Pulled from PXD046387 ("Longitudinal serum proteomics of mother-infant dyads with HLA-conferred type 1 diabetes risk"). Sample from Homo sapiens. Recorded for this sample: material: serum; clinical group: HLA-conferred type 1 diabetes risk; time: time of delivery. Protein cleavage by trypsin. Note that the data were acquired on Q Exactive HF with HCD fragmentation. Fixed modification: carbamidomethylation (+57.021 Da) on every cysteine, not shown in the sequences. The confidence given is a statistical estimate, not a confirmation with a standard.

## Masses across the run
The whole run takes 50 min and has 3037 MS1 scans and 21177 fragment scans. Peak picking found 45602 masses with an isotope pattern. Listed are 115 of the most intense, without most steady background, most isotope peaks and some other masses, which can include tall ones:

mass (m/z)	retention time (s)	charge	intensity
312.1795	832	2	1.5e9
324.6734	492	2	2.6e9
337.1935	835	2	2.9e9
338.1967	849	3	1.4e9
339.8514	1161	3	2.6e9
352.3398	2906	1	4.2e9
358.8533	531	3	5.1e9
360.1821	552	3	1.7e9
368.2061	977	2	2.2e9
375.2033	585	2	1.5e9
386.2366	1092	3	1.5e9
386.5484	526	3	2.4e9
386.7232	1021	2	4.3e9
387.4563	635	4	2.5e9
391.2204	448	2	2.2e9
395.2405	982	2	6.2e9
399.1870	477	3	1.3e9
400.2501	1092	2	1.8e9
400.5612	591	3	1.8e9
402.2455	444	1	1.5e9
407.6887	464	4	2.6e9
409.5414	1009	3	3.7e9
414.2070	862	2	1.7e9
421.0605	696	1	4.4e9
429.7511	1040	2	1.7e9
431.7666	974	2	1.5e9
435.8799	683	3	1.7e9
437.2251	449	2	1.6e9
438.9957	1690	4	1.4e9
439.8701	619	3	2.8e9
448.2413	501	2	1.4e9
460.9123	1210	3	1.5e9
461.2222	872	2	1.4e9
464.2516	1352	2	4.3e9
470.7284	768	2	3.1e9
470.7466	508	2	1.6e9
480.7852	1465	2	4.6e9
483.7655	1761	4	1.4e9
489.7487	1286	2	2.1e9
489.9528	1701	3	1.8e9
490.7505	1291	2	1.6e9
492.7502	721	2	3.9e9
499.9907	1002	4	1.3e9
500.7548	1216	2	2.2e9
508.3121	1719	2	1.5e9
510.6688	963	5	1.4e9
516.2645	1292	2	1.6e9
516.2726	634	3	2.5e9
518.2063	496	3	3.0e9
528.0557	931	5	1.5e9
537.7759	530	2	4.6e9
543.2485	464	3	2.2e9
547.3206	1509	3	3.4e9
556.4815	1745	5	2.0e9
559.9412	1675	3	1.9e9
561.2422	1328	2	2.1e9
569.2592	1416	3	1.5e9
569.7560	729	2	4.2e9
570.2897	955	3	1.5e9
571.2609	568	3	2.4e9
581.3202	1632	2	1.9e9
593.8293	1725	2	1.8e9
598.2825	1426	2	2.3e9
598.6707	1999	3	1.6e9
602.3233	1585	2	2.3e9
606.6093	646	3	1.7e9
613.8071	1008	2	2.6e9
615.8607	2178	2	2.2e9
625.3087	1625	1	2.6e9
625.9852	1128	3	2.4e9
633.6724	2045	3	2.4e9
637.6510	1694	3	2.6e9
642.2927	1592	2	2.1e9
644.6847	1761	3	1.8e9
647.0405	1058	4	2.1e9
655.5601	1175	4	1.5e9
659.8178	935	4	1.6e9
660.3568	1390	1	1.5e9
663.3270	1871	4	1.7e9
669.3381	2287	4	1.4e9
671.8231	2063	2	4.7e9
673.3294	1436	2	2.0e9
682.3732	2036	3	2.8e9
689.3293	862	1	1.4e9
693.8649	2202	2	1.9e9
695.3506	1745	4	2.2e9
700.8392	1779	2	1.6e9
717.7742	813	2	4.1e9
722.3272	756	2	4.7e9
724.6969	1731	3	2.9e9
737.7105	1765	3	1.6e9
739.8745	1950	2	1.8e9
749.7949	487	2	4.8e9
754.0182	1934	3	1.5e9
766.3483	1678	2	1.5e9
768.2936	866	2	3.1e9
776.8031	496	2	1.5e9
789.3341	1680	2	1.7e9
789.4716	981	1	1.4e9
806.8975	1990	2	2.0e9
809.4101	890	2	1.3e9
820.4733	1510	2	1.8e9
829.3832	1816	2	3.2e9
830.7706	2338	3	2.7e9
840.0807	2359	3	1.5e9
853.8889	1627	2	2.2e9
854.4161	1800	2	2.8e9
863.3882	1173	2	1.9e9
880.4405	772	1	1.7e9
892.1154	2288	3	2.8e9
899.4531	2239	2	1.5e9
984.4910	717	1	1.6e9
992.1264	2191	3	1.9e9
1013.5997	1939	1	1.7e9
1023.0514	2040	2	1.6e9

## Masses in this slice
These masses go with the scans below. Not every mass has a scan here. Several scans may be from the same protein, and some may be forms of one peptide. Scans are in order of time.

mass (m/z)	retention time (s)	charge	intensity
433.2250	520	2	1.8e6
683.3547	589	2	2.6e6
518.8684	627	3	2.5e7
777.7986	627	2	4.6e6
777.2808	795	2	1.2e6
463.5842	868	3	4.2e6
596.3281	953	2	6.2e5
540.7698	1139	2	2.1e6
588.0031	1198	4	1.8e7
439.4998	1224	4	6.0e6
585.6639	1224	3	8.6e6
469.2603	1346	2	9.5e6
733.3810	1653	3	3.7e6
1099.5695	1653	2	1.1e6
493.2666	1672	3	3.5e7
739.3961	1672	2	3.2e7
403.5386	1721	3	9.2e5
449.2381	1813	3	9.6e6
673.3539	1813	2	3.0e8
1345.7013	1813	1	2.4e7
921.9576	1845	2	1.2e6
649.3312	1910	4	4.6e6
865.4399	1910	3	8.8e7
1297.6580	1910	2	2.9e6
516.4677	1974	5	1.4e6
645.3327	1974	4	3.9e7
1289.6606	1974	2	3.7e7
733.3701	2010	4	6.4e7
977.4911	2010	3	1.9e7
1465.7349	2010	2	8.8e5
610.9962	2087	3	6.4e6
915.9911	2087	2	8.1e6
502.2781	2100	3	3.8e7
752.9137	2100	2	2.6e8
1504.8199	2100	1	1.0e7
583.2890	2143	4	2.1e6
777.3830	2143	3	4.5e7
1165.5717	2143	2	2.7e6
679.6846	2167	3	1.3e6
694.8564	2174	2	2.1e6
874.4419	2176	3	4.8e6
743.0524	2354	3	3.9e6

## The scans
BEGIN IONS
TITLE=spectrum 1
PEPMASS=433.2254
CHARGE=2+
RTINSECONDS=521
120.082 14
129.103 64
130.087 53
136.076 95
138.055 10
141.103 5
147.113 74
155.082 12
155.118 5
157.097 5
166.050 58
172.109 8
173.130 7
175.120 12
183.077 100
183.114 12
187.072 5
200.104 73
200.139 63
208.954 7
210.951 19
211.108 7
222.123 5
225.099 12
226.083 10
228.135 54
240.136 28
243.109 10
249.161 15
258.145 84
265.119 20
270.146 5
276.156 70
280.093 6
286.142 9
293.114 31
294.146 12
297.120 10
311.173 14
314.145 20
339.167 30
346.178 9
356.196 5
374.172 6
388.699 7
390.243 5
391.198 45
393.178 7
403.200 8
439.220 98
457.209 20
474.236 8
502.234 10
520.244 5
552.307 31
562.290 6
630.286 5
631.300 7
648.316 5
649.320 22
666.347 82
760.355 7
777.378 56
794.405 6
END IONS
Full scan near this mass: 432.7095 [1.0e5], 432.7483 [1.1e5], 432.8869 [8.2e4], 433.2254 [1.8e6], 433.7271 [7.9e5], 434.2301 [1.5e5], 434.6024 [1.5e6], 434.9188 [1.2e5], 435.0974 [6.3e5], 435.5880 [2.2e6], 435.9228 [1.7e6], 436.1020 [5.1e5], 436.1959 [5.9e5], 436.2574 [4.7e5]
Interpretation: AQNLYEK, 99%
Peak labels: 147.113 y(1); 276.156 y(2); 439.220 y(3); 552.307 y(4); 666.347 y(5); 794.405 y(6); 200.104 b(2); 314.145 b(3); 129.103 y(1)-H2O; 130.087 y(1)-NH3; 258.145 y(2)-H2O; 649.320 y(5)-NH3; 777.378 y(6)-NH3; 388.699 y(6)-H2O++; 183.077 b(2)-NH3; 297.120 b(3)-NH3; 172.109 a(2); 200.139 internal NL-CO; 228.135 internal NL; 243.109 internal QN; 265.119 internal YE-CO; 293.114 internal YE; 356.196 internal QNL; 391.198 internal NLY; 520.244 internal NLYE; 136.076 imm. Y

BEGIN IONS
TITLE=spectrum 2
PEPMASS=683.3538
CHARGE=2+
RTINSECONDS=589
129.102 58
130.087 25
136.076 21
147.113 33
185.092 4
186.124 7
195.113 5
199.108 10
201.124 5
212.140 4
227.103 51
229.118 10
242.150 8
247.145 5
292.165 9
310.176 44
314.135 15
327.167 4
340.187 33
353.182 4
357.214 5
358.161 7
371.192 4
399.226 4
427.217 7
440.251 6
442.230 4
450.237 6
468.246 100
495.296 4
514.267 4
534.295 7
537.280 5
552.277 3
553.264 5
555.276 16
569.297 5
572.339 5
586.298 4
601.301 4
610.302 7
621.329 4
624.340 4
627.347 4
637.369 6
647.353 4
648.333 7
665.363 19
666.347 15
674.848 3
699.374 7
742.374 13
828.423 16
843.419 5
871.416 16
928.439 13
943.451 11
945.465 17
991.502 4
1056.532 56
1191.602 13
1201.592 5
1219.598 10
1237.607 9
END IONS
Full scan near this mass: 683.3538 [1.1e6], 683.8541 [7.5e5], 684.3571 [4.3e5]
Interpretation: KAQDVVSNVN[Deamidated]YK, 25%; alternatively KAQDVVSN[Deamidated]VNYK, 15%; alternatively KAQ[Deamidated]DVVSNVNYK, 10%
These differ only in where the modification sits.
Peak labels (top candidate): 147.113 y(1); 310.176 y(2); 1237.607 y(11); 1056.532 b(10); 1219.598 b(11); 610.302 b(11)++; 129.102 y(1)-H2O; 130.087 y(1)-NH3; 292.165 y(2)-H2O; 624.340 b(6)-NH3; 1201.592 b(11)-H2O; 601.301 b(11)-H2O++; 1191.602 a(11); 674.848 precursor-NH3++; 442.230 internal QDVV; 136.076 imm. Y

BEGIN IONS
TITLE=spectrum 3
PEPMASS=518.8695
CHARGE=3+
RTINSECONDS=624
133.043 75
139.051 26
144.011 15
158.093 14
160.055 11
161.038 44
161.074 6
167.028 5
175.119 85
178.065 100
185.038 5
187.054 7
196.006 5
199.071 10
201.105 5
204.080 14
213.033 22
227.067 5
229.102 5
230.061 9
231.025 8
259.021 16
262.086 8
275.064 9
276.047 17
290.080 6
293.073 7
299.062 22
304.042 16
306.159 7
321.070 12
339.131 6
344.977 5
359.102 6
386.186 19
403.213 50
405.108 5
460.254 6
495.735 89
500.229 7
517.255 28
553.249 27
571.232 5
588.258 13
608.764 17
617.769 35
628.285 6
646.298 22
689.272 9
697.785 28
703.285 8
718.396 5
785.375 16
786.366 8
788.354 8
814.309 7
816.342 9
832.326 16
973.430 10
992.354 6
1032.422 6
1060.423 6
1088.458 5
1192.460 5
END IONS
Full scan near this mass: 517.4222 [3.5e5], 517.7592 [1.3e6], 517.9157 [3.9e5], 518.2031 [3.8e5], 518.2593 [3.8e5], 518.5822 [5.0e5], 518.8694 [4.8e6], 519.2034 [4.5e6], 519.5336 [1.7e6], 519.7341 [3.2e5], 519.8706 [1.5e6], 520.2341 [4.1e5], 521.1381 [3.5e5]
Interpretation: CCEDGMRENPMR, 99%
Peak labels: 175.119 y(1); 306.159 y(2); 403.213 y(3); 517.255 y(4); 646.298 y(5); 495.735 y(8)++; 553.249 y(9)++; 617.769 y(10)++; 697.785 y(11)++; 321.070 b(2); 158.093 y(1)-NH3; 386.186 y(3)-NH3; 500.229 y(4)-NH3; 628.285 y(5)-H2O; 785.375 y(6)-NH3; 973.430 y(8)-NH3; 1088.458 y(9)-NH3; 608.764 y(10)-H2O++; 689.272 y(11)-NH3++; 133.043 a(1); 293.073 a(2); 201.105 internal PM-CO; 229.102 internal PM; 262.086 internal CE-CO; 290.080 internal CE; 405.108 internal CED

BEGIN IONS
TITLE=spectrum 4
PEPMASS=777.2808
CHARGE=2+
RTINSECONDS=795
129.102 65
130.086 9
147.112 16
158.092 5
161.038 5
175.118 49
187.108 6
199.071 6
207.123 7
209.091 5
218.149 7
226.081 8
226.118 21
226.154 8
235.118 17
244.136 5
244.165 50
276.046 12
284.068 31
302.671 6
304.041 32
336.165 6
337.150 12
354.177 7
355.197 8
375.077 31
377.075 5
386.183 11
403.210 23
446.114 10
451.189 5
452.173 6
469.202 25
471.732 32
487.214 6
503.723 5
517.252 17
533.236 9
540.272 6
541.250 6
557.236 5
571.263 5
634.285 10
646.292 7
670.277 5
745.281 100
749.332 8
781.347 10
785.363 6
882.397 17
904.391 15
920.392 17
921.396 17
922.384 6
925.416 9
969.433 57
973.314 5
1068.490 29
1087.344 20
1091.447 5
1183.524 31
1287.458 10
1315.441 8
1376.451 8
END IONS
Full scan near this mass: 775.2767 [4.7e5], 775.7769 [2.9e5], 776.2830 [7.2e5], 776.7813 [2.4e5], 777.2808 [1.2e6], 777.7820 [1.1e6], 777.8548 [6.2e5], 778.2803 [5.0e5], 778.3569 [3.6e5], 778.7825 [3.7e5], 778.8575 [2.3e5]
Interpretation: not identified

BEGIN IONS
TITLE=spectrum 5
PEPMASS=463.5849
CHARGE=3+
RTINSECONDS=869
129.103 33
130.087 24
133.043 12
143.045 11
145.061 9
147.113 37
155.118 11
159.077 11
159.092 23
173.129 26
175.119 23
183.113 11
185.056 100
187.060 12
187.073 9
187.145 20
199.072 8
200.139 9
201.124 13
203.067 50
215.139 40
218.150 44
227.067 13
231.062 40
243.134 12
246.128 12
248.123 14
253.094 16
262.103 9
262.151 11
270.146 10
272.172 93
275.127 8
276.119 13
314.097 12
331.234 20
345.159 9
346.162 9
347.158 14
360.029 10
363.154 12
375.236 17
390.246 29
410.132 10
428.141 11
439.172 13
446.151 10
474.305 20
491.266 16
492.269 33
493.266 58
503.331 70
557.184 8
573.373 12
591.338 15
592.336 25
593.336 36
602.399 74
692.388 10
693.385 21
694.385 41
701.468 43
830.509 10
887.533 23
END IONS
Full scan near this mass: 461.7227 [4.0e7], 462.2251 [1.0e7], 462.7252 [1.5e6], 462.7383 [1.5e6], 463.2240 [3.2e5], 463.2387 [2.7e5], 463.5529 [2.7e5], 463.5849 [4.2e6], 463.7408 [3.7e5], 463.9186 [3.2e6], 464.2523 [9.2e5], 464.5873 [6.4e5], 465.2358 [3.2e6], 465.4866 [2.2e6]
Interpretation: IEDGSGEVVLSRK, 99%
Peak labels: 147.113 y(1); 390.246 y(3); 503.331 y(4); 602.399 y(5); 701.468 y(6); 830.509 y(7); 887.533 y(8); 243.134 b(2); 129.103 y(1)-H2O; 130.087 y(1)-NH3; 215.139 a(2)

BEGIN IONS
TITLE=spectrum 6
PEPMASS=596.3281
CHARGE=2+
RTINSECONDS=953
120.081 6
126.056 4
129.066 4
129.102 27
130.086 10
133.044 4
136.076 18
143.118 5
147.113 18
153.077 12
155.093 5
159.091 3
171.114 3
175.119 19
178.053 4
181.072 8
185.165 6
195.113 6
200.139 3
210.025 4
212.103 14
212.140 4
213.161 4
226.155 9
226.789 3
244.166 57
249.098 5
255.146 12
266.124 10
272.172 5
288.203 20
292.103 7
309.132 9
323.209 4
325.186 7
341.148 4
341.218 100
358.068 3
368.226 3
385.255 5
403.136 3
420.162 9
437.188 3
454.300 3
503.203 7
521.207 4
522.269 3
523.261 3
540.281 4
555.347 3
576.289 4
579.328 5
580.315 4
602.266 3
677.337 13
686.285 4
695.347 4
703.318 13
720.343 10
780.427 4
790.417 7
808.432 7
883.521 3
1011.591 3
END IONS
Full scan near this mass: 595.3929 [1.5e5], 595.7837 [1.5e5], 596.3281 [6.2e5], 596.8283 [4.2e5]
Interpretation: [Carbamyl]-HQQTVTIPPK, 90%
Peak labels: 147.113 y(1); 244.166 y(2); 341.218 y(3); 454.300 y(4); 555.347 y(5); 883.521 y(8); 1011.591 y(9); 181.072 b(1); 309.132 b(2); 437.188 b(3); 129.102 y(1)-H2O; 130.086 y(1)-NH3; 226.155 y(2)-H2O; 323.209 y(3)-H2O; 292.103 b(2)-NH3; 420.162 b(3)-NH3; 521.207 b(4)-NH3; 720.343 b(6)-H2O; 153.077 a(1); 195.113 internal PP

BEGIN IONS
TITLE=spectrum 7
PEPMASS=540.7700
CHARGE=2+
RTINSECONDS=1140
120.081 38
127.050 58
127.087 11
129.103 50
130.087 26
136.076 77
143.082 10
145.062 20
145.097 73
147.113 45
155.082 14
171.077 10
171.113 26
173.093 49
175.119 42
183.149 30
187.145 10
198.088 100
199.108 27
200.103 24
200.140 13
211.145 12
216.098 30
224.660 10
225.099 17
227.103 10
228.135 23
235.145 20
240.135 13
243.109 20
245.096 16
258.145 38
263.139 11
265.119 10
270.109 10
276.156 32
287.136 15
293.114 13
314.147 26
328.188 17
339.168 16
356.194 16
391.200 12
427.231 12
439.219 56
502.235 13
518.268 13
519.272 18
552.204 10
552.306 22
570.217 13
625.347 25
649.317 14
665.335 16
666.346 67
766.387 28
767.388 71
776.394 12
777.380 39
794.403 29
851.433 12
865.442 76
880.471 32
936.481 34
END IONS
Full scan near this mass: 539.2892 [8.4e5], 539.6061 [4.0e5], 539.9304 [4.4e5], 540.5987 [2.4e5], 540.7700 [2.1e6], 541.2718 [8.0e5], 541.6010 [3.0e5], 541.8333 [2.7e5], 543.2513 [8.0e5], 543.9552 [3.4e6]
Against scan 1, the neutral mass is about 215.09 Da heavier. Shared peaks include scan 1's y(1), y(2), y(3), y(4), y(5) and y(6).
Interpretation: [Carbamyl]-TAAQNLYEK, 90%
Peak labels: 147.113 y(1); 276.156 y(2); 439.219 y(3); 552.306 y(4); 666.346 y(5); 794.403 y(6); 865.442 y(7); 936.481 y(8); 145.062 b(1); 216.098 b(2); 287.136 b(3); 129.103 y(1)-H2O; 130.087 y(1)-NH3; 258.145 y(2)-H2O; 649.317 y(5)-NH3; 776.394 y(6)-H2O; 777.380 y(6)-NH3; 198.088 b(2)-H2O; 143.082 internal AA; 200.103 internal AQ; 200.140 internal NL-CO; 228.135 internal NL; 243.109 internal QN; 265.119 internal YE-CO; 293.114 internal YE; 314.147 internal AQN; 356.194 internal QNL; 391.200 internal NLY; 427.231 internal AQNL; 136.076 imm. Y

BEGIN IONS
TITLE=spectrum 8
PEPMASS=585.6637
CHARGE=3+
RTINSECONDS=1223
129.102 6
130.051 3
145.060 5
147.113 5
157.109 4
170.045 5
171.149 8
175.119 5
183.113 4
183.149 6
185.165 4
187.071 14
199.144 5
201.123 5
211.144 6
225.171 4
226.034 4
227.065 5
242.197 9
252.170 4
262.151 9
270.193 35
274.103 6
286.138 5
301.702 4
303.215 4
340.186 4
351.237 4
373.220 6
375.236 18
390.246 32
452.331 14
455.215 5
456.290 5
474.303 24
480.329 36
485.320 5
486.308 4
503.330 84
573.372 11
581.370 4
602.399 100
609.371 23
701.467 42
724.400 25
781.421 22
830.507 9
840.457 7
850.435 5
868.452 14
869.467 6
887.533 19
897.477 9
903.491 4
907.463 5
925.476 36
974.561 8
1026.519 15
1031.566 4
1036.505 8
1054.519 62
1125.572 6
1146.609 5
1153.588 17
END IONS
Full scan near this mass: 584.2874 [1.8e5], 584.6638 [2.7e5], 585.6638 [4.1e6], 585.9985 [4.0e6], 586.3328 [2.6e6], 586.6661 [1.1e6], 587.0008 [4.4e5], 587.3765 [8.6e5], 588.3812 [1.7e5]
Against scan 5, the neutral mass is about 366.24 Da heavier. The peaks in common include that scan's y(1), y(3), y(4), y(5), y(6), y(7) and y(8). Shifted by that mass: scan 5's b(2) to 609.371 (b(5) here).
Interpretation: RIPIEDGSGEVVLSRK, 99%
Peak labels: 147.113 y(1); 303.215 y(2); 390.246 y(3); 503.330 y(4); 252.170 y(4)++; 602.399 y(5); 301.702 y(5)++; 701.467 y(6); 351.237 y(6)++; 830.507 y(7); 887.533 y(8); 974.561 y(9); 1146.609 y(11); 270.193 b(2); 480.329 b(4); 609.371 b(5); 724.400 b(6); 781.421 b(7); 868.452 b(8); 925.476 b(9); 1054.519 b(10); 1153.588 b(11); 129.102 y(1)-H2O; 373.220 y(3)-NH3; 485.320 y(4)-H2O; 486.308 y(4)-NH3; 175.119 b(3)-H2O++; 850.435 b(8)-H2O; 907.463 b(9)-H2O; 1036.505 b(10)-H2O; 242.197 a(2); 452.331 a(4); 840.457 a(8); 897.477 a(9); 1026.519 a(10); 145.060 internal GS; 171.149 internal VV-CO; 183.113 internal LS-H2O; 183.149 internal IP-CO; 187.071 internal GE; 199.144 internal VV; 201.123 internal LS; 211.144 internal IP; 274.103 internal SGE; 286.138 internal GEV; 340.186 internal PIE; 455.215 internal PIED; 456.290 internal VLSR

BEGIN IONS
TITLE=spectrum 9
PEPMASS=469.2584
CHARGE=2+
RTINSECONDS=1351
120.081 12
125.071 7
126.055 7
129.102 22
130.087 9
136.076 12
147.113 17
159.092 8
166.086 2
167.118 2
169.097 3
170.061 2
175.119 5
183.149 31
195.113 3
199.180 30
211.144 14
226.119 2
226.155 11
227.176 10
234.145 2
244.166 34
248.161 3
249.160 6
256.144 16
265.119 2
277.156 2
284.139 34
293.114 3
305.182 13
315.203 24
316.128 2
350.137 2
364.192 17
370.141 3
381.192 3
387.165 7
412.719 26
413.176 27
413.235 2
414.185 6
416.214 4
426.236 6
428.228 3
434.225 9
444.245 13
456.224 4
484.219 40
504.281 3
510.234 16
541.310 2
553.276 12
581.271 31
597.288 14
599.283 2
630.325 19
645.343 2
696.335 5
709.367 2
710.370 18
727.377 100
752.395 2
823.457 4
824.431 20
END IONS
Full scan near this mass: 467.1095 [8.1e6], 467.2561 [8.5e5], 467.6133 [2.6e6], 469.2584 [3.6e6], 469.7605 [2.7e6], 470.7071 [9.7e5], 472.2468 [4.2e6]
Interpretation: no confident match

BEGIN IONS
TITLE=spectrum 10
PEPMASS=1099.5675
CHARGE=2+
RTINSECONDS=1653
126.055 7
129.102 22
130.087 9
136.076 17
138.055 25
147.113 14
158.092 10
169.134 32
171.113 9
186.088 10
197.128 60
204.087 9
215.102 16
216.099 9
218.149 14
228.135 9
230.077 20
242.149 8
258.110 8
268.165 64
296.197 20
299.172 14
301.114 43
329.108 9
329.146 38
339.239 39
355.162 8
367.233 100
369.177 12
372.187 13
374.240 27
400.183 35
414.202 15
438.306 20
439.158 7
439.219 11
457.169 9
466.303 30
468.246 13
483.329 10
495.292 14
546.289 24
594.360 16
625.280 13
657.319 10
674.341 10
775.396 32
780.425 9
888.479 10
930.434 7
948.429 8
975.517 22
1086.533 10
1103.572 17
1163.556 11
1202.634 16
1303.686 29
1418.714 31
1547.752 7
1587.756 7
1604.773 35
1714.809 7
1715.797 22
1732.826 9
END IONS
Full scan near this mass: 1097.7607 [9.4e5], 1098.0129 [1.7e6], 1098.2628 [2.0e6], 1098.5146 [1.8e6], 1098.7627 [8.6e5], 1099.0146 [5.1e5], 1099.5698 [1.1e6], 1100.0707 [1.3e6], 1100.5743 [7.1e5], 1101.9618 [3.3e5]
Interpretation: VPVAVQGEDTVQSLTQGDGVAK, 99%
Peak labels: 147.113 y(1); 218.149 y(2); 374.240 y(4); 546.289 y(6); 674.341 y(7); 775.396 y(8); 888.479 y(9); 975.517 y(10); 1103.572 y(11); 1202.634 y(12); 1303.686 y(13); 1418.714 y(14); 1547.752 y(15); 1604.773 y(16); 1732.826 y(17); 197.128 b(2); 296.197 b(3); 367.233 b(4); 466.303 b(5); 594.360 b(6); 780.425 b(8); 129.102 y(1)-H2O; 130.087 y(1)-NH3; 657.319 y(7)-NH3; 1086.533 y(11)-NH3; 1587.756 y(16)-NH3; 1714.809 y(17)-H2O; 1715.797 y(17)-NH3; 169.134 a(2); 339.239 a(4); 438.306 a(5); 158.092 internal QG-CO; 171.113 internal VA; 186.088 internal QG; 216.099 internal QS; 228.135 internal VQ; 230.077 internal GDG; 268.165 internal PVA; 299.172 internal AVQ; 301.114 internal QGD; 329.146 internal GDGV; 495.292 internal PVAVQ

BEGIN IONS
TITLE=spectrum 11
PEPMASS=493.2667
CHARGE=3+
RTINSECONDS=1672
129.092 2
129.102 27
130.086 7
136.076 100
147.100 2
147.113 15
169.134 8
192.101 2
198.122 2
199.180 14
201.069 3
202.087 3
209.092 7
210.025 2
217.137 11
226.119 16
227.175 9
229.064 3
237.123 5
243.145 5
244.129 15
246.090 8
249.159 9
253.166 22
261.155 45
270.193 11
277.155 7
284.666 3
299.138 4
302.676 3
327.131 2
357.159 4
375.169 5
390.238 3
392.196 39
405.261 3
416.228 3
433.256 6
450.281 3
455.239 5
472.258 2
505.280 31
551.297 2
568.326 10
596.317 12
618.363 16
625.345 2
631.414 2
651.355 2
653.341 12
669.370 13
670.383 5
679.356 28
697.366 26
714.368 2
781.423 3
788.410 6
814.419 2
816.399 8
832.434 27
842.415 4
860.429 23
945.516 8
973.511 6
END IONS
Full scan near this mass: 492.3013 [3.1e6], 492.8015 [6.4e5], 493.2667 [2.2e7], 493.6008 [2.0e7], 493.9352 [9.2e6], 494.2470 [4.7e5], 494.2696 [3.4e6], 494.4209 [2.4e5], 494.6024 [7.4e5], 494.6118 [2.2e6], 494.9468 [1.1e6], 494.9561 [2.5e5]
Interpretation: IRYYTYLIMNK, 99%
Peak labels: 147.113 y(1); 261.155 y(2); 392.196 y(3); 505.280 y(4); 618.363 y(5); 781.423 y(6); 270.193 b(2); 433.256 b(3); 596.317 b(4); 697.366 b(5); 860.429 b(6); 973.511 b(7); 129.102 y(1)-H2O; 130.086 y(1)-NH3; 243.145 y(2)-H2O; 244.129 y(2)-NH3; 375.169 y(3)-NH3; 253.166 b(2)-NH3; 416.228 b(3)-NH3; 679.356 b(5)-H2O; 842.415 b(6)-H2O; 405.261 a(3); 568.326 a(4); 669.370 a(5); 832.434 a(6); 945.516 a(7); 199.180 internal LI-CO; 227.175 internal LI; 246.090 internal MN; 249.159 internal YL-CO; 277.155 internal YL; 299.138 internal YY-CO; 327.131 internal YY; 390.238 internal YLI; 472.258 internal LIMN; 136.076 imm. Y

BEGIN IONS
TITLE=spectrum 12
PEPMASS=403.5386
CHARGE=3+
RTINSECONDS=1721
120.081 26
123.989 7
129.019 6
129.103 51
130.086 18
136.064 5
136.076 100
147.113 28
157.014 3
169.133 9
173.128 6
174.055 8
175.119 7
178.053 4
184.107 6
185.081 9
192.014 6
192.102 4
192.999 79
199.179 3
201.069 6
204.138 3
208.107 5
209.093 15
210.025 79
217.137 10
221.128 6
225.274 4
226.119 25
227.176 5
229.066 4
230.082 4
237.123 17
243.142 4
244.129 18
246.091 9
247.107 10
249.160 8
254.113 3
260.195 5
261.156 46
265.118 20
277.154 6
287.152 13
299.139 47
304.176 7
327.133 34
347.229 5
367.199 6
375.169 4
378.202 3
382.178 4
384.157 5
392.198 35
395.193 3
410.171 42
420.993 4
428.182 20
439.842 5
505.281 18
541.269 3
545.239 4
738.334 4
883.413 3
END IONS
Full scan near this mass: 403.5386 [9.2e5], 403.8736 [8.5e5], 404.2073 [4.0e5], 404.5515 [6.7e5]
Against scan 11, this peptide measures about 269.18 Da lighter. Recurring here: scan 11's y(1), y(2), y(3) and y(4). Shifted by that mass: scan 11's b(4) to 327.133 (b(2) here), b(5) to 428.182 (b(3) here).
Interpretation: YYTYLIMNK, 99%
Peak labels: 147.113 y(1); 261.156 y(2); 392.198 y(3); 505.281 y(4); 327.133 b(2); 428.182 b(3); 129.103 y(1)-H2O; 130.086 y(1)-NH3; 244.129 y(2)-NH3; 375.169 y(3)-NH3; 410.171 b(3)-H2O; 299.139 a(2); 199.179 internal LI-CO; 227.176 internal LI; 237.123 internal YT-CO; 246.091 internal MN; 247.107 internal YT-H2O; 249.160 internal YL-CO; 265.118 internal YT; 277.154 internal YL; 378.202 internal TYL; 541.269 internal YTYL; 136.076 imm. Y

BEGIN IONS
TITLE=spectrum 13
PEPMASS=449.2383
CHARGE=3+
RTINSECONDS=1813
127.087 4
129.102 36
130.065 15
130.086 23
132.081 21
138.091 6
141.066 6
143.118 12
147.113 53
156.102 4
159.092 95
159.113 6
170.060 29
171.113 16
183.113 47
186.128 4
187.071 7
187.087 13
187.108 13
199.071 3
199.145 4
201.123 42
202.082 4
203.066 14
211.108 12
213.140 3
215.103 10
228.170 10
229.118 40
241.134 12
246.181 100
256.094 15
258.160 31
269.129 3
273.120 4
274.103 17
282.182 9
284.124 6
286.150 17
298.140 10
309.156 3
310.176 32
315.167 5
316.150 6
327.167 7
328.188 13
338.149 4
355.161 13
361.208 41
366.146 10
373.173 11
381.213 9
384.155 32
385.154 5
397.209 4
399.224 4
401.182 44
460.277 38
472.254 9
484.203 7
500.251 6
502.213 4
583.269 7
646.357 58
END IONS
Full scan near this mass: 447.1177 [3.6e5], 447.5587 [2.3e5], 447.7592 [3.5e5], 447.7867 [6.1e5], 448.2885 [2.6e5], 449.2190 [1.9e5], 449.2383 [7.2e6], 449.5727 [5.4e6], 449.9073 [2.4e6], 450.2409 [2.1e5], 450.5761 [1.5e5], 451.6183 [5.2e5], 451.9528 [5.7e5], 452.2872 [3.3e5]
Interpretation: EVVADSVWVDVK, 99%
Peak labels: 147.113 y(1); 246.181 y(2); 361.208 y(3); 460.277 y(4); 646.357 y(5); 229.118 b(2); 328.188 b(3); 399.224 b(4); 129.102 y(1)-H2O; 130.086 y(1)-NH3; 228.170 y(2)-H2O; 315.167 y(5)-NH3++; 211.108 b(2)-H2O; 310.176 b(3)-H2O; 381.213 b(4)-H2O; 583.269 b(6)-H2O; 201.123 a(2); 143.118 internal VA-CO; 159.113 internal SV-CO; 171.113 internal VA; 187.071 internal AD; 187.108 internal SV; 199.145 internal VV; 203.066 internal DS; 215.103 internal VD; 256.094 internal ADS-H2O; 274.103 internal ADS; 373.173 internal VADS; 401.182 internal WVD; 472.254 internal SVWV; 500.251 internal VWVD; 159.092 imm. W

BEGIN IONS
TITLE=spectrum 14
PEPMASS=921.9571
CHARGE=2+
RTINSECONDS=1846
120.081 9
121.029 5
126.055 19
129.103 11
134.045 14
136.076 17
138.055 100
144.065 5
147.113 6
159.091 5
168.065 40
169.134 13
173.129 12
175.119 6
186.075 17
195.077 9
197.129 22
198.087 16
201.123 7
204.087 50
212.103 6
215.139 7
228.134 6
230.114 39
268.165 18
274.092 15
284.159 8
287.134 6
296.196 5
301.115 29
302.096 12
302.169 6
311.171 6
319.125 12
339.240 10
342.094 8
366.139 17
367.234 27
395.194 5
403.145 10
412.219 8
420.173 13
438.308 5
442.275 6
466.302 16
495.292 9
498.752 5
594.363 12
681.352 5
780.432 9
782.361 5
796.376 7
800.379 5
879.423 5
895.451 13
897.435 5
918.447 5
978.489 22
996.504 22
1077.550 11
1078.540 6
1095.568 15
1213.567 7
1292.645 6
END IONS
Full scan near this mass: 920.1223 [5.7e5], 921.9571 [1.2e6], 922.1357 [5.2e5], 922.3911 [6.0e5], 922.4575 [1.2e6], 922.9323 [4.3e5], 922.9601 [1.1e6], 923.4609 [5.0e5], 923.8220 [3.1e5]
Compared with scan 10, the neutral mass is about 355.22 Da lighter. Shared peaks include that scan's b(2), b(3), b(4), b(5), b(6) and b(8). Moved by the same mass: that scan's y(7) to 319.125 (y(3) here), y(8) to 420.173 (y(4) here).
Interpretation: VPVAVQGEDTVQSLTQGD, 99%
Peak labels: 134.045 y(1); 319.125 y(3); 420.173 y(4); 197.129 b(2); 296.196 b(3); 367.234 b(4); 466.302 b(5); 594.363 b(6); 780.432 b(8); 895.451 b(9); 996.504 b(10); 1095.568 b(11); 301.115 y(3)-H2O; 302.096 y(3)-NH3; 403.145 y(4)-NH3; 978.489 b(10)-H2O; 1077.550 b(11)-H2O; 1078.540 b(11)-NH3; 1292.645 b(13)-H2O; 169.134 a(2); 339.240 a(4); 438.308 a(5); 268.165 internal PVA; 284.159 internal SLT-H2O; 287.134 internal TQG; 302.169 internal SLT; 495.292 internal PVAVQ

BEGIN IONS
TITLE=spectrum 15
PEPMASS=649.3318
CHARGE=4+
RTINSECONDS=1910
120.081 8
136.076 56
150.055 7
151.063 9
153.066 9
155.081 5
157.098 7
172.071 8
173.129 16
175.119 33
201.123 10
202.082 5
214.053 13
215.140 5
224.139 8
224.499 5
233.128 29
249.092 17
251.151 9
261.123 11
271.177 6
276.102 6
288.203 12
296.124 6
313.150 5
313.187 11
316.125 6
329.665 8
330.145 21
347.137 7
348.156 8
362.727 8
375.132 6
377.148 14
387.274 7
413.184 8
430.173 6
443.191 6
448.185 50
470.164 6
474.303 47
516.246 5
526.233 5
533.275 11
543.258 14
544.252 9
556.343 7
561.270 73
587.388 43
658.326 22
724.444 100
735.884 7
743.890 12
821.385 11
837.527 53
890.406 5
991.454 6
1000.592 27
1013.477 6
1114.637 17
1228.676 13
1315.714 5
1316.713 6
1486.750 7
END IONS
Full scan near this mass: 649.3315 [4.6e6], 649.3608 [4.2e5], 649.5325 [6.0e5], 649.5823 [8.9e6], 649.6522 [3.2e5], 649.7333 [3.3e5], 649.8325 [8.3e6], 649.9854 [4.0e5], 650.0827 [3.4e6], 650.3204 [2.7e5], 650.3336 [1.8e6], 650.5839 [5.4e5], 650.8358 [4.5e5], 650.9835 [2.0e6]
Interpretation: TM[Oxidation]QALPYSTVGNSNNYLHLSVLR, 99%
Peak labels: 175.119 y(1); 288.203 y(2); 387.274 y(3); 474.303 y(4); 587.388 y(5); 724.444 y(6); 362.727 y(6)++; 837.527 y(7); 1000.592 y(8); 1114.637 y(9); 1228.676 y(10); 1315.714 y(11); 743.890 y(13)++; 249.092 b(2); 377.148 b(3); 448.185 b(4); 561.270 b(5); 658.326 b(6); 821.385 b(7); 271.177 y(2)-NH3; 313.150 b(3)-CH4SO; 430.173 b(4)-H2O; 543.258 b(5)-H2O; 890.406 b(8)-H2O; 991.454 b(9)-H2O; 533.275 a(5); 157.098 internal VG; 172.071 internal GN; 173.129 internal TV-CO; 201.123 internal TV; 202.082 internal NS; 233.128 internal PY-CO; 251.151 internal LH; 261.123 internal PY; 276.102 internal M[Oxidation]Q; 313.187 internal QAL; 316.125 internal NSN; 330.145 internal PYS-H2O; 347.137 internal M[Oxidation]QA; 348.156 internal PYS; 136.076 imm. Y; 1316.713 y(11) isotope

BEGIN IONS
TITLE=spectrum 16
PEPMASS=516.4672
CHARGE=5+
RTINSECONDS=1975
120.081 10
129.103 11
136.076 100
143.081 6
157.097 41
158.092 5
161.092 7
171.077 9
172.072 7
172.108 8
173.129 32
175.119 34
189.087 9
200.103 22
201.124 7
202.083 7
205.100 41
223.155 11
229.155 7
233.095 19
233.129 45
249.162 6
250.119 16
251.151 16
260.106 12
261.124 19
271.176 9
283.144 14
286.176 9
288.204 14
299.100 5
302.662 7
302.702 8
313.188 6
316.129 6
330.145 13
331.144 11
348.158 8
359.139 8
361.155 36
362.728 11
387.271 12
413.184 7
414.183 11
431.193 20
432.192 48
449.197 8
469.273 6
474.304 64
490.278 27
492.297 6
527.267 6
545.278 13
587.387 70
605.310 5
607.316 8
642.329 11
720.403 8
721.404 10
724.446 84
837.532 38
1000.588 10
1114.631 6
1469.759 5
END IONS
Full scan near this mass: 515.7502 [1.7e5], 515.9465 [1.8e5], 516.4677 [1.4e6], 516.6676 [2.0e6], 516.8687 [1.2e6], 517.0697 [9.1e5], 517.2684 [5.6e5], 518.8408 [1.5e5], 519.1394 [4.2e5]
Relative to scan 15, the neutral mass is about 16.00 Da lighter. Shared peaks include that scan's y(3), y(4), y(5), y(6), y(6)++, y(7), y(8) and y(9). Shifted by that mass: scan 15's b(2) to 233.095, b(3) to 361.155, b(4) to 432.192, b(5) to 545.278, b(6) to 642.329.
Interpretation: TMQALPYSTVGNSNNYLHLSVLR, 99%
Peak labels: 175.119 y(1); 288.204 y(2); 387.271 y(3); 474.304 y(4); 587.387 y(5); 724.446 y(6); 362.728 y(6)++; 837.532 y(7); 1000.588 y(8); 1114.631 y(9); 233.095 b(2); 361.155 b(3); 432.192 b(4); 545.278 b(5); 642.329 b(6); 158.092 y(1)-NH3; 271.176 y(2)-NH3; 1469.759 y(13)-NH3; 414.183 b(4)-H2O; 527.267 b(5)-H2O; 205.100 a(2); 129.103 internal VG-CO; 157.097 internal VG; 161.092 internal ST-CO; 171.077 internal ST-H2O; 172.072 internal GN; 172.108 internal QA-CO; 173.129 internal TV-CO; 189.087 internal ST; 200.103 internal QA; 201.124 internal TV; 202.083 internal NS; 223.155 internal LH-CO; 233.129 internal PY-CO; 251.151 internal LH; 260.106 internal MQ; 261.124 internal PY; 313.188 internal QAL; 330.145 internal PYS-H2O; 331.144 internal MQA; 348.158 internal PYS; 136.076 imm. Y

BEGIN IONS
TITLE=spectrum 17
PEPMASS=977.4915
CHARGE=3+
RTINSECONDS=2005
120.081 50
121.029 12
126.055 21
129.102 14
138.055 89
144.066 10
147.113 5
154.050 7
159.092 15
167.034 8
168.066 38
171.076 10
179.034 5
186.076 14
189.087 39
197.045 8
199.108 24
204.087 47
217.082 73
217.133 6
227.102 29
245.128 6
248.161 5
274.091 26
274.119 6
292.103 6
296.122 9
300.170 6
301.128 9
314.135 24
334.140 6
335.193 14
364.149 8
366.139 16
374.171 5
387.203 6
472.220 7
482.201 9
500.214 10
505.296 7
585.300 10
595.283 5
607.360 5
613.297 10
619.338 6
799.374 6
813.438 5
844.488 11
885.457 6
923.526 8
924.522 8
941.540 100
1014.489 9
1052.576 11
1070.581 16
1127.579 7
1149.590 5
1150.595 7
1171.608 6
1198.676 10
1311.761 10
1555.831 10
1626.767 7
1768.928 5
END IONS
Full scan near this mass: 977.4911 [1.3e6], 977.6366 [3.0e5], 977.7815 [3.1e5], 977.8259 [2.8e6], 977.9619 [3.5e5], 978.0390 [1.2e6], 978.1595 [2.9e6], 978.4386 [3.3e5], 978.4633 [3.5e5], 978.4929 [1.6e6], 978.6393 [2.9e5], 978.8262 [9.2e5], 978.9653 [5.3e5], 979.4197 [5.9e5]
Interpretation: SEFPESWLWNVEDLKEPPKNGISTK, 99%
Peak labels: 147.113 y(1); 248.161 y(2); 335.193 y(3); 505.296 y(5); 619.338 y(6); 844.488 y(8); 941.540 y(9); 1070.581 y(10); 1198.676 y(11); 1311.761 y(12); 1555.831 y(14); 1768.928 y(16); 217.082 b(2); 364.149 b(3); 129.102 y(1)-H2O; 159.092 y(3)-H2O++; 923.526 y(9)-H2O; 1052.576 y(10)-H2O; 189.087 a(2); 199.108 internal PE-CO; 217.133 internal FP-CO; 227.102 internal PE; 245.128 internal FP; 274.119 internal SW; 296.122 internal PES-H2O; 300.170 internal WL; 301.128 internal WN; 314.135 internal PES; 374.171 internal EFP; 387.203 internal SWL; 500.214 internal PESW; 613.297 internal PESWL; 799.374 internal PESWLW; 120.081 imm. F; 924.522 y(9)-H2O isotope

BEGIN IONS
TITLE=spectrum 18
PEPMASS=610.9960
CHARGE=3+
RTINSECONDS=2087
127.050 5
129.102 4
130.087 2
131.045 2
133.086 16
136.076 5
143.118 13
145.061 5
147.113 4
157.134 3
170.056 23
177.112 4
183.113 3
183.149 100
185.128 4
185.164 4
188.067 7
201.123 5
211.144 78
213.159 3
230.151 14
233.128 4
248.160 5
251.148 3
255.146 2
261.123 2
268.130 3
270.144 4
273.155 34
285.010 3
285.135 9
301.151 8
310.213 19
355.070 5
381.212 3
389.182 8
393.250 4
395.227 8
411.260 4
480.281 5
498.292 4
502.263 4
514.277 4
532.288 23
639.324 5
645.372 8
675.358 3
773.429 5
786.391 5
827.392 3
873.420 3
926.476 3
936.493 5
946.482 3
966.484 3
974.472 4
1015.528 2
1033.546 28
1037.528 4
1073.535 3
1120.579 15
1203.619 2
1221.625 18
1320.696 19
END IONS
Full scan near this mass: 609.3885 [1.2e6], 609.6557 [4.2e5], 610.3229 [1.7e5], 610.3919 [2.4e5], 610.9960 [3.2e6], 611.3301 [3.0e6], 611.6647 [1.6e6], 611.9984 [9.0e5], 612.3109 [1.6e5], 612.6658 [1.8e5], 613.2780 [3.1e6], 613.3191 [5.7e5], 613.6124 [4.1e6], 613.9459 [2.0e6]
Interpretation: [Carbamyl]-SGIPIVTSPYQIHFTK, 90%
Peak labels: 147.113 y(1); 248.160 y(2); 395.227 y(3); 532.288 y(4); 645.372 y(5); 773.429 y(6); 936.493 y(7); 1033.546 y(8); 1120.579 y(9); 1221.625 y(10); 1320.696 y(11); 131.045 b(1); 188.067 b(2); 301.151 b(3); 129.102 y(1)-H2O; 130.087 y(1)-NH3; 230.151 y(2)-H2O; 514.277 y(4)-H2O; 1015.528 y(8)-H2O; 1203.619 y(10)-H2O; 170.056 b(2)-H2O; 273.155 a(3); 310.213 internal PIV; 389.182 internal PYQ; 411.260 internal PIVT; 498.292 internal PIVTS; 502.263 internal PYQI; 639.324 internal PYQIH; 786.391 internal PYQIHF; 136.076 imm. Y

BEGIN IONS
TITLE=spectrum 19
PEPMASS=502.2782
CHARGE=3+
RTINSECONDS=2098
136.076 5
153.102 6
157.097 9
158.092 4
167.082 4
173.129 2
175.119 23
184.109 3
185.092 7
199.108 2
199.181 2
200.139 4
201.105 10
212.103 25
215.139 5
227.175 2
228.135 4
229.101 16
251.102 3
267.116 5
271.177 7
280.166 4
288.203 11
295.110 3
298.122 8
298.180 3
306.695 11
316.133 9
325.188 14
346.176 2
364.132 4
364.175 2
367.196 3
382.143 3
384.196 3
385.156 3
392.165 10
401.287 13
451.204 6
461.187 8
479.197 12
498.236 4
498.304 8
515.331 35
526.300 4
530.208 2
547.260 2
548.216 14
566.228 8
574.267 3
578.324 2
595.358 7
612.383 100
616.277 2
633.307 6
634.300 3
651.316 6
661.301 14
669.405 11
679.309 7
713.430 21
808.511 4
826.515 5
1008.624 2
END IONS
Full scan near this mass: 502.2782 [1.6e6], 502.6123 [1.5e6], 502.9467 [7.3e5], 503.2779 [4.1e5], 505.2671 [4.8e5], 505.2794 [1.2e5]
Interpretation: SPMYSIITPNILR, 99%
Peak labels: 175.119 y(1); 288.203 y(2); 401.287 y(3); 515.331 y(4); 612.383 y(5); 306.695 y(5)++; 713.430 y(6); 826.515 y(7); 185.092 b(2); 316.133 b(3); 479.197 b(4); 566.228 b(5); 679.309 b(6); 158.092 y(1)-NH3; 271.177 y(2)-NH3; 498.304 y(4)-NH3; 298.180 y(5)-NH3++; 808.511 y(7)-H2O; 1008.624 y(9)-H2O; 167.082 b(2)-H2O; 298.122 b(3)-H2O; 461.187 b(4)-H2O; 548.216 b(5)-H2O; 661.301 b(6)-H2O; 157.097 a(2); 451.204 a(4); 651.316 a(6); 184.109 internal PN-CO; 199.108 internal TP; 199.181 internal II-CO; 200.139 internal NI-CO; 201.105 internal PM-CO; 212.103 internal PN; 215.139 internal IT; 227.175 internal II; 228.135 internal NI; 229.101 internal PM; 251.102 internal YS; 267.116 internal MY-CO; 295.110 internal MY; 325.188 internal PNI; 364.132 internal MYS-H2O; 382.143 internal MYS; 392.165 internal PMY; 136.076 imm. Y

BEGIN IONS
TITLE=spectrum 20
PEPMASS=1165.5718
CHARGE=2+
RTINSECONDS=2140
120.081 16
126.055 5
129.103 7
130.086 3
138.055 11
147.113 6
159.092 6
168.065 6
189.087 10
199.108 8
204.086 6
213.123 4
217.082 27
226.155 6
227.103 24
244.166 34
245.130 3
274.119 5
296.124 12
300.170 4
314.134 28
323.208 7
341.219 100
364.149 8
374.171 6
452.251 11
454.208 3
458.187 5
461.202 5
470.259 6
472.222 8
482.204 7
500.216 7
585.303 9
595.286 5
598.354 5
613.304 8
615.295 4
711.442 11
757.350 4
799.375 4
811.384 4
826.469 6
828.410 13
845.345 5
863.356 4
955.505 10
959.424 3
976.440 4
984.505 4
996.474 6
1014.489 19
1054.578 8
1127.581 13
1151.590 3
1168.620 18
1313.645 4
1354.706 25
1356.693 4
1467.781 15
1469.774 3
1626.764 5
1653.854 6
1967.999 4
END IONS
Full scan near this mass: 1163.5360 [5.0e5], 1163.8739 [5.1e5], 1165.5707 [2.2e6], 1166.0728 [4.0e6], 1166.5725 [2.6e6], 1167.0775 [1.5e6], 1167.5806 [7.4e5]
Against scan 17, this peptide measures about 600.32 Da lighter. Recurring here: that scan's b(2), b(3) and y(1). Moved by the same mass: scan 17's y(8) to 244.166 (y(2) here), y(9) to 341.219 (y(3) here), y(10) to 470.259 (y(4) here), y(11) to 598.354 (y(5) here), y(12) to 711.442 (y(6) here).
Interpretation: SEFPESWLWNVEDLKEPPK, 99%
Peak labels: 147.113 y(1); 244.166 y(2); 341.219 y(3); 470.259 y(4); 598.354 y(5); 711.442 y(6); 826.469 y(7); 955.505 y(8); 1054.578 y(9); 1168.620 y(10); 1354.706 y(11); 1467.781 y(12); 1653.854 y(13); 217.082 b(2); 364.149 b(3); 461.202 b(4); 863.356 b(7); 976.440 b(8); 129.103 y(1)-H2O; 130.086 y(1)-NH3; 226.155 y(2)-H2O; 323.208 y(3)-H2O; 452.251 y(4)-H2O; 1151.590 y(10)-NH3; 845.345 b(7)-H2O; 189.087 a(2); 199.108 internal PE-CO; 227.103 internal PE; 245.130 internal FP; 274.119 internal SW; 296.124 internal PES-H2O; 300.170 internal WL; 314.134 internal PES; 374.171 internal EFP; 458.187 internal NVED; 500.216 internal PESW; 799.375 internal PESWLW; 120.081 imm. F; 159.092 imm. W

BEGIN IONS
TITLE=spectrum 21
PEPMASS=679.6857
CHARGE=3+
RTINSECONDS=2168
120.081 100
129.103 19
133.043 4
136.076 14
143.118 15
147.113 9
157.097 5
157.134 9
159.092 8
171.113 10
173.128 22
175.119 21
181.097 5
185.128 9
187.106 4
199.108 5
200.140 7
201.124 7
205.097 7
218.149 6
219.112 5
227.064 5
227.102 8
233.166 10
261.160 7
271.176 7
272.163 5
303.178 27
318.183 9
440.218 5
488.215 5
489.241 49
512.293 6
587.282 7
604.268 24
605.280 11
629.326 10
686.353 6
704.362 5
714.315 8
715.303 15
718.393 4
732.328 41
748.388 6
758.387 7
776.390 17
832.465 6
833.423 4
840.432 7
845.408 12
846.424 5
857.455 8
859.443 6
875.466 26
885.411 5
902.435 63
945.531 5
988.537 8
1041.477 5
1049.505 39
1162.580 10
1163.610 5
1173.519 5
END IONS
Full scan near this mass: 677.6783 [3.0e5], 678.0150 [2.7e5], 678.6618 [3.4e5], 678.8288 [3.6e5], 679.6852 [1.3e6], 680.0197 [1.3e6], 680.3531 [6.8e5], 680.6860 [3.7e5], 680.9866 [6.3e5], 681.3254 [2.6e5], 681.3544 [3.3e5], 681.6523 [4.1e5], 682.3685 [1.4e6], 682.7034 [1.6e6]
Interpretation: [Carbamyl]-KVEGTAFVIFGIQDGEQR, 60%
Peak labels: 175.119 y(1); 303.178 y(2); 489.241 y(4); 604.268 y(5); 732.328 y(6); 845.408 y(7); 902.435 y(8); 1049.505 y(9); 1162.580 y(10); 271.176 b(2); 629.326 b(6); 776.390 b(7); 875.466 b(8); 988.537 b(9); 714.315 y(6)-H2O; 715.303 y(6)-NH3; 885.411 y(8)-NH3; 440.218 b(4)-NH3; 758.387 b(7)-H2O; 857.455 b(8)-H2O; 143.118 internal GI-CO; 171.113 internal GI; 205.097 internal FG; 219.112 internal AF; 233.166 internal IF-CO; 261.160 internal IF; 318.183 internal AFV; 120.081 imm. F

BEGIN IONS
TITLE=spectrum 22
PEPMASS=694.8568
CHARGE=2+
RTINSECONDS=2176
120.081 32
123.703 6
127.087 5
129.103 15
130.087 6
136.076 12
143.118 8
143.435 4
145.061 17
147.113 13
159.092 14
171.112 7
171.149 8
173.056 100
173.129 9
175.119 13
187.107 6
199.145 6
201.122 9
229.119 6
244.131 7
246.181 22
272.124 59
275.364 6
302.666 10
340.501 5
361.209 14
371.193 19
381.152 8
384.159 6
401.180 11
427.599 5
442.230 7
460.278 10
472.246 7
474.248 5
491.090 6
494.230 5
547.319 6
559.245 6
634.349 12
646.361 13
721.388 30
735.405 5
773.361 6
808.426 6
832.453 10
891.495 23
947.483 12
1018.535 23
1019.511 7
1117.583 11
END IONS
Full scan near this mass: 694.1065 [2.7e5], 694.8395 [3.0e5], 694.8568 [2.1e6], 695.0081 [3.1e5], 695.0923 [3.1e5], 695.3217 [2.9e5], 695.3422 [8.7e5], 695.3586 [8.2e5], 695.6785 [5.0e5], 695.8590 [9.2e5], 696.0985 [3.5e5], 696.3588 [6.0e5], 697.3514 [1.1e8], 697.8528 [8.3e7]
Compared with scan 13, this peptide measures about 43.01 Da heavier. Shared peaks include scan 13's y(1), y(2), y(3), y(4) and y(5). Shifted by that mass: that scan's b(2) to 272.124, b(3) to 371.193, b(4) to 442.230.
Interpretation: [Carbamyl]-EVVADSVWVDVK, 90%
Peak labels: 147.113 y(1); 246.181 y(2); 361.209 y(3); 460.278 y(4); 646.361 y(5); 832.453 y(7); 947.483 y(8); 474.248 y(8)++; 1018.535 y(9); 1117.583 y(10); 173.056 b(1); 272.124 b(2); 371.193 b(3); 442.230 b(4); 129.103 y(1)-H2O; 130.087 y(1)-NH3; 145.061 a(1); 244.131 a(2); 143.118 internal VA-CO; 171.112 internal VA; 171.149 internal VV-CO; 187.107 internal SV; 199.145 internal VV; 401.180 internal WVD; 159.092 imm. W

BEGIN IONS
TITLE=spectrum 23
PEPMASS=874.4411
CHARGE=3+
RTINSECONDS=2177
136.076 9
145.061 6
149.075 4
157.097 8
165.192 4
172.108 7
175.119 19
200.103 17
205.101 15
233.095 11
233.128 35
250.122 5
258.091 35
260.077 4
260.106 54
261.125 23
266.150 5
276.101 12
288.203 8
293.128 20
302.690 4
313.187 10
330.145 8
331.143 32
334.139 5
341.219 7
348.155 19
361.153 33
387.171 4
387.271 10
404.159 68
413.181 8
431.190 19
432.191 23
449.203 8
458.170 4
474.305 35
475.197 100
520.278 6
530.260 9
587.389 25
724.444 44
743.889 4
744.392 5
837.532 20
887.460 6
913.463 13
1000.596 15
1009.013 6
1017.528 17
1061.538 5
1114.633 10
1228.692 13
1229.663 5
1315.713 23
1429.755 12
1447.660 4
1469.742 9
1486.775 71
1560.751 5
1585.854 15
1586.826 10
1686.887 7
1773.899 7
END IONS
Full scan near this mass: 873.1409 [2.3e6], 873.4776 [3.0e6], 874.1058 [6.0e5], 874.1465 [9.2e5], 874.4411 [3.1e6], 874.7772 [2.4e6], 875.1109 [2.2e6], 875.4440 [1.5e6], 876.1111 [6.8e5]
Compared with scan 16, the neutral mass is about 43.00 Da heavier. The peaks in common include scan 16's y(2), y(3), y(4), y(5), y(6), y(7), y(8) and y(9). Moved by the same mass: scan 16's b(2) to 276.101, b(3) to 404.159, b(4) to 475.197.
Interpretation: [Carbamyl]-TMQALPYSTVGNSNNYLHLSVLR, 90%
Peak labels: 175.119 y(1); 288.203 y(2); 387.271 y(3); 474.305 y(4); 587.389 y(5); 724.444 y(6); 837.532 y(7); 1000.596 y(8); 1114.633 y(9); 1228.692 y(10); 1315.713 y(11); 1429.755 y(12); 1486.775 y(13); 743.889 y(13)++; 1585.854 y(14); 1686.887 y(15); 1773.899 y(16); 887.460 y(16)++; 1017.528 y(18)++; 145.061 b(1); 276.101 b(2); 404.159 b(3); 475.197 b(4); 1469.742 y(13)-NH3; 1009.013 y(18)-NH3++; 258.091 b(2)-H2O; 458.170 b(4)-NH3; 157.097 internal VG; 172.108 internal QA-CO; 200.103 internal QA; 233.128 internal PY-CO; 260.106 internal MQ; 261.125 internal PY; 313.187 internal QAL; 330.145 internal PYS-H2O; 331.143 internal MQA; 348.155 internal PYS; 449.203 internal PYST; 136.076 imm. Y; 744.392 y(13)++ isotope

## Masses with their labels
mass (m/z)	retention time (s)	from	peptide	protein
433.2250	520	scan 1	AQNLYEK	APOC2
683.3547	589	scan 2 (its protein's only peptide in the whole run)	KAQDVVSNVN[Deamidated]YK (only a guess)	NEB, if the peptide is right (rests on one peptide)
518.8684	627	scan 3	CCEDGMRENPMR	C3
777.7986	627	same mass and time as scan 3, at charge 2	CCEDGMRENPMR	C3
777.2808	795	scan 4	unlabelled	-
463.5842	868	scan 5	IEDGSGEVVLSRK	C3
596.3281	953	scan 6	[Carbamyl]-HQQTVTIPPK	C3
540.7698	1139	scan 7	[Carbamyl]-TAAQNLYEK	APOC2
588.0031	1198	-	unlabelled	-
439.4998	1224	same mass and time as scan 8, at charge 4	RIPIEDGSGEVVLSRK	C3
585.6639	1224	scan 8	RIPIEDGSGEVVLSRK	C3
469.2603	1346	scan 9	unlabelled	-
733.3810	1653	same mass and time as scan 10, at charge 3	VPVAVQGEDTVQSLTQGDGVAK	C3
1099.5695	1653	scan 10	VPVAVQGEDTVQSLTQGDGVAK	C3
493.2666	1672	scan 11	IRYYTYLIMNK	C3
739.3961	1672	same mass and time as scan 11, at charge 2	IRYYTYLIMNK	C3
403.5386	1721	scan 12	YYTYLIMNK	C3
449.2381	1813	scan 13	EVVADSVWVDVK	C3
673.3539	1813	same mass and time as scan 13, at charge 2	EVVADSVWVDVK	C3
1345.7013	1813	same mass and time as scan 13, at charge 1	EVVADSVWVDVK	C3
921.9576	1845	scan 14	VPVAVQGEDTVQSLTQGD	C3
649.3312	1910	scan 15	TM[Oxidation]QALPYSTVGNSNNYLHLSVLR	C3
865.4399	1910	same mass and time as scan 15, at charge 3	TM[Oxidation]QALPYSTVGNSNNYLHLSVLR	C3
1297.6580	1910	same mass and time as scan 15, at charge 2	TM[Oxidation]QALPYSTVGNSNNYLHLSVLR	C3
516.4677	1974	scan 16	TMQALPYSTVGNSNNYLHLSVLR	C3
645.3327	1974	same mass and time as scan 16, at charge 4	TMQALPYSTVGNSNNYLHLSVLR	C3
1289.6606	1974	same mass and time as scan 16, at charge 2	TMQALPYSTVGNSNNYLHLSVLR	C3
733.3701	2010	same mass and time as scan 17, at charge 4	SEFPESWLWNVEDLKEPPKNGISTK	C3
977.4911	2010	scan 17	SEFPESWLWNVEDLKEPPKNGISTK	C3
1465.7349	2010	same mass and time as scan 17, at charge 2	SEFPESWLWNVEDLKEPPKNGISTK	C3
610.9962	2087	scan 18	[Carbamyl]-SGIPIVTSPYQIHFTK	C3
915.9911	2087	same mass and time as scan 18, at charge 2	[Carbamyl]-SGIPIVTSPYQIHFTK	C3
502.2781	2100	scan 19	SPMYSIITPNILR	C3
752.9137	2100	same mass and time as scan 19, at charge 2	SPMYSIITPNILR	C3
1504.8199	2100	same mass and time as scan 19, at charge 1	SPMYSIITPNILR	C3
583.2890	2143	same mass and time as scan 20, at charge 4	SEFPESWLWNVEDLKEPPK	C3
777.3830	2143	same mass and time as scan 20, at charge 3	SEFPESWLWNVEDLKEPPK	C3
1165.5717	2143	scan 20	SEFPESWLWNVEDLKEPPK	C3
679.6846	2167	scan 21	[Carbamyl]-KVEGTAFVIFGIQDGEQR (uncertain)	C3, if the peptide is right
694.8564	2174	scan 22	[Carbamyl]-EVVADSVWVDVK	C3
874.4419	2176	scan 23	[Carbamyl]-TMQALPYSTVGNSNNYLHLSVLR	C3
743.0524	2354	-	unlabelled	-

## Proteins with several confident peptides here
- Scans 1 and 7: 2 peptides of Apolipoprotein C-II (APOC2, P02655). These scans cover residues 53-61 of its 101 residues.
- Scans 3, 5, 6, 8, 10, 11, 12, 13, 14, 15, 16, 17, 18, 19, 20, 22 and 23: 14 peptides of Complement C3 (C3, P01024). These scans cover residues 23-35, 290-305, 344-359, 387-408, 440-462, 487-497, 545-556, 693-704, 765-789 and 882-891 of its 1663 residues. Scan 21 may belong here too.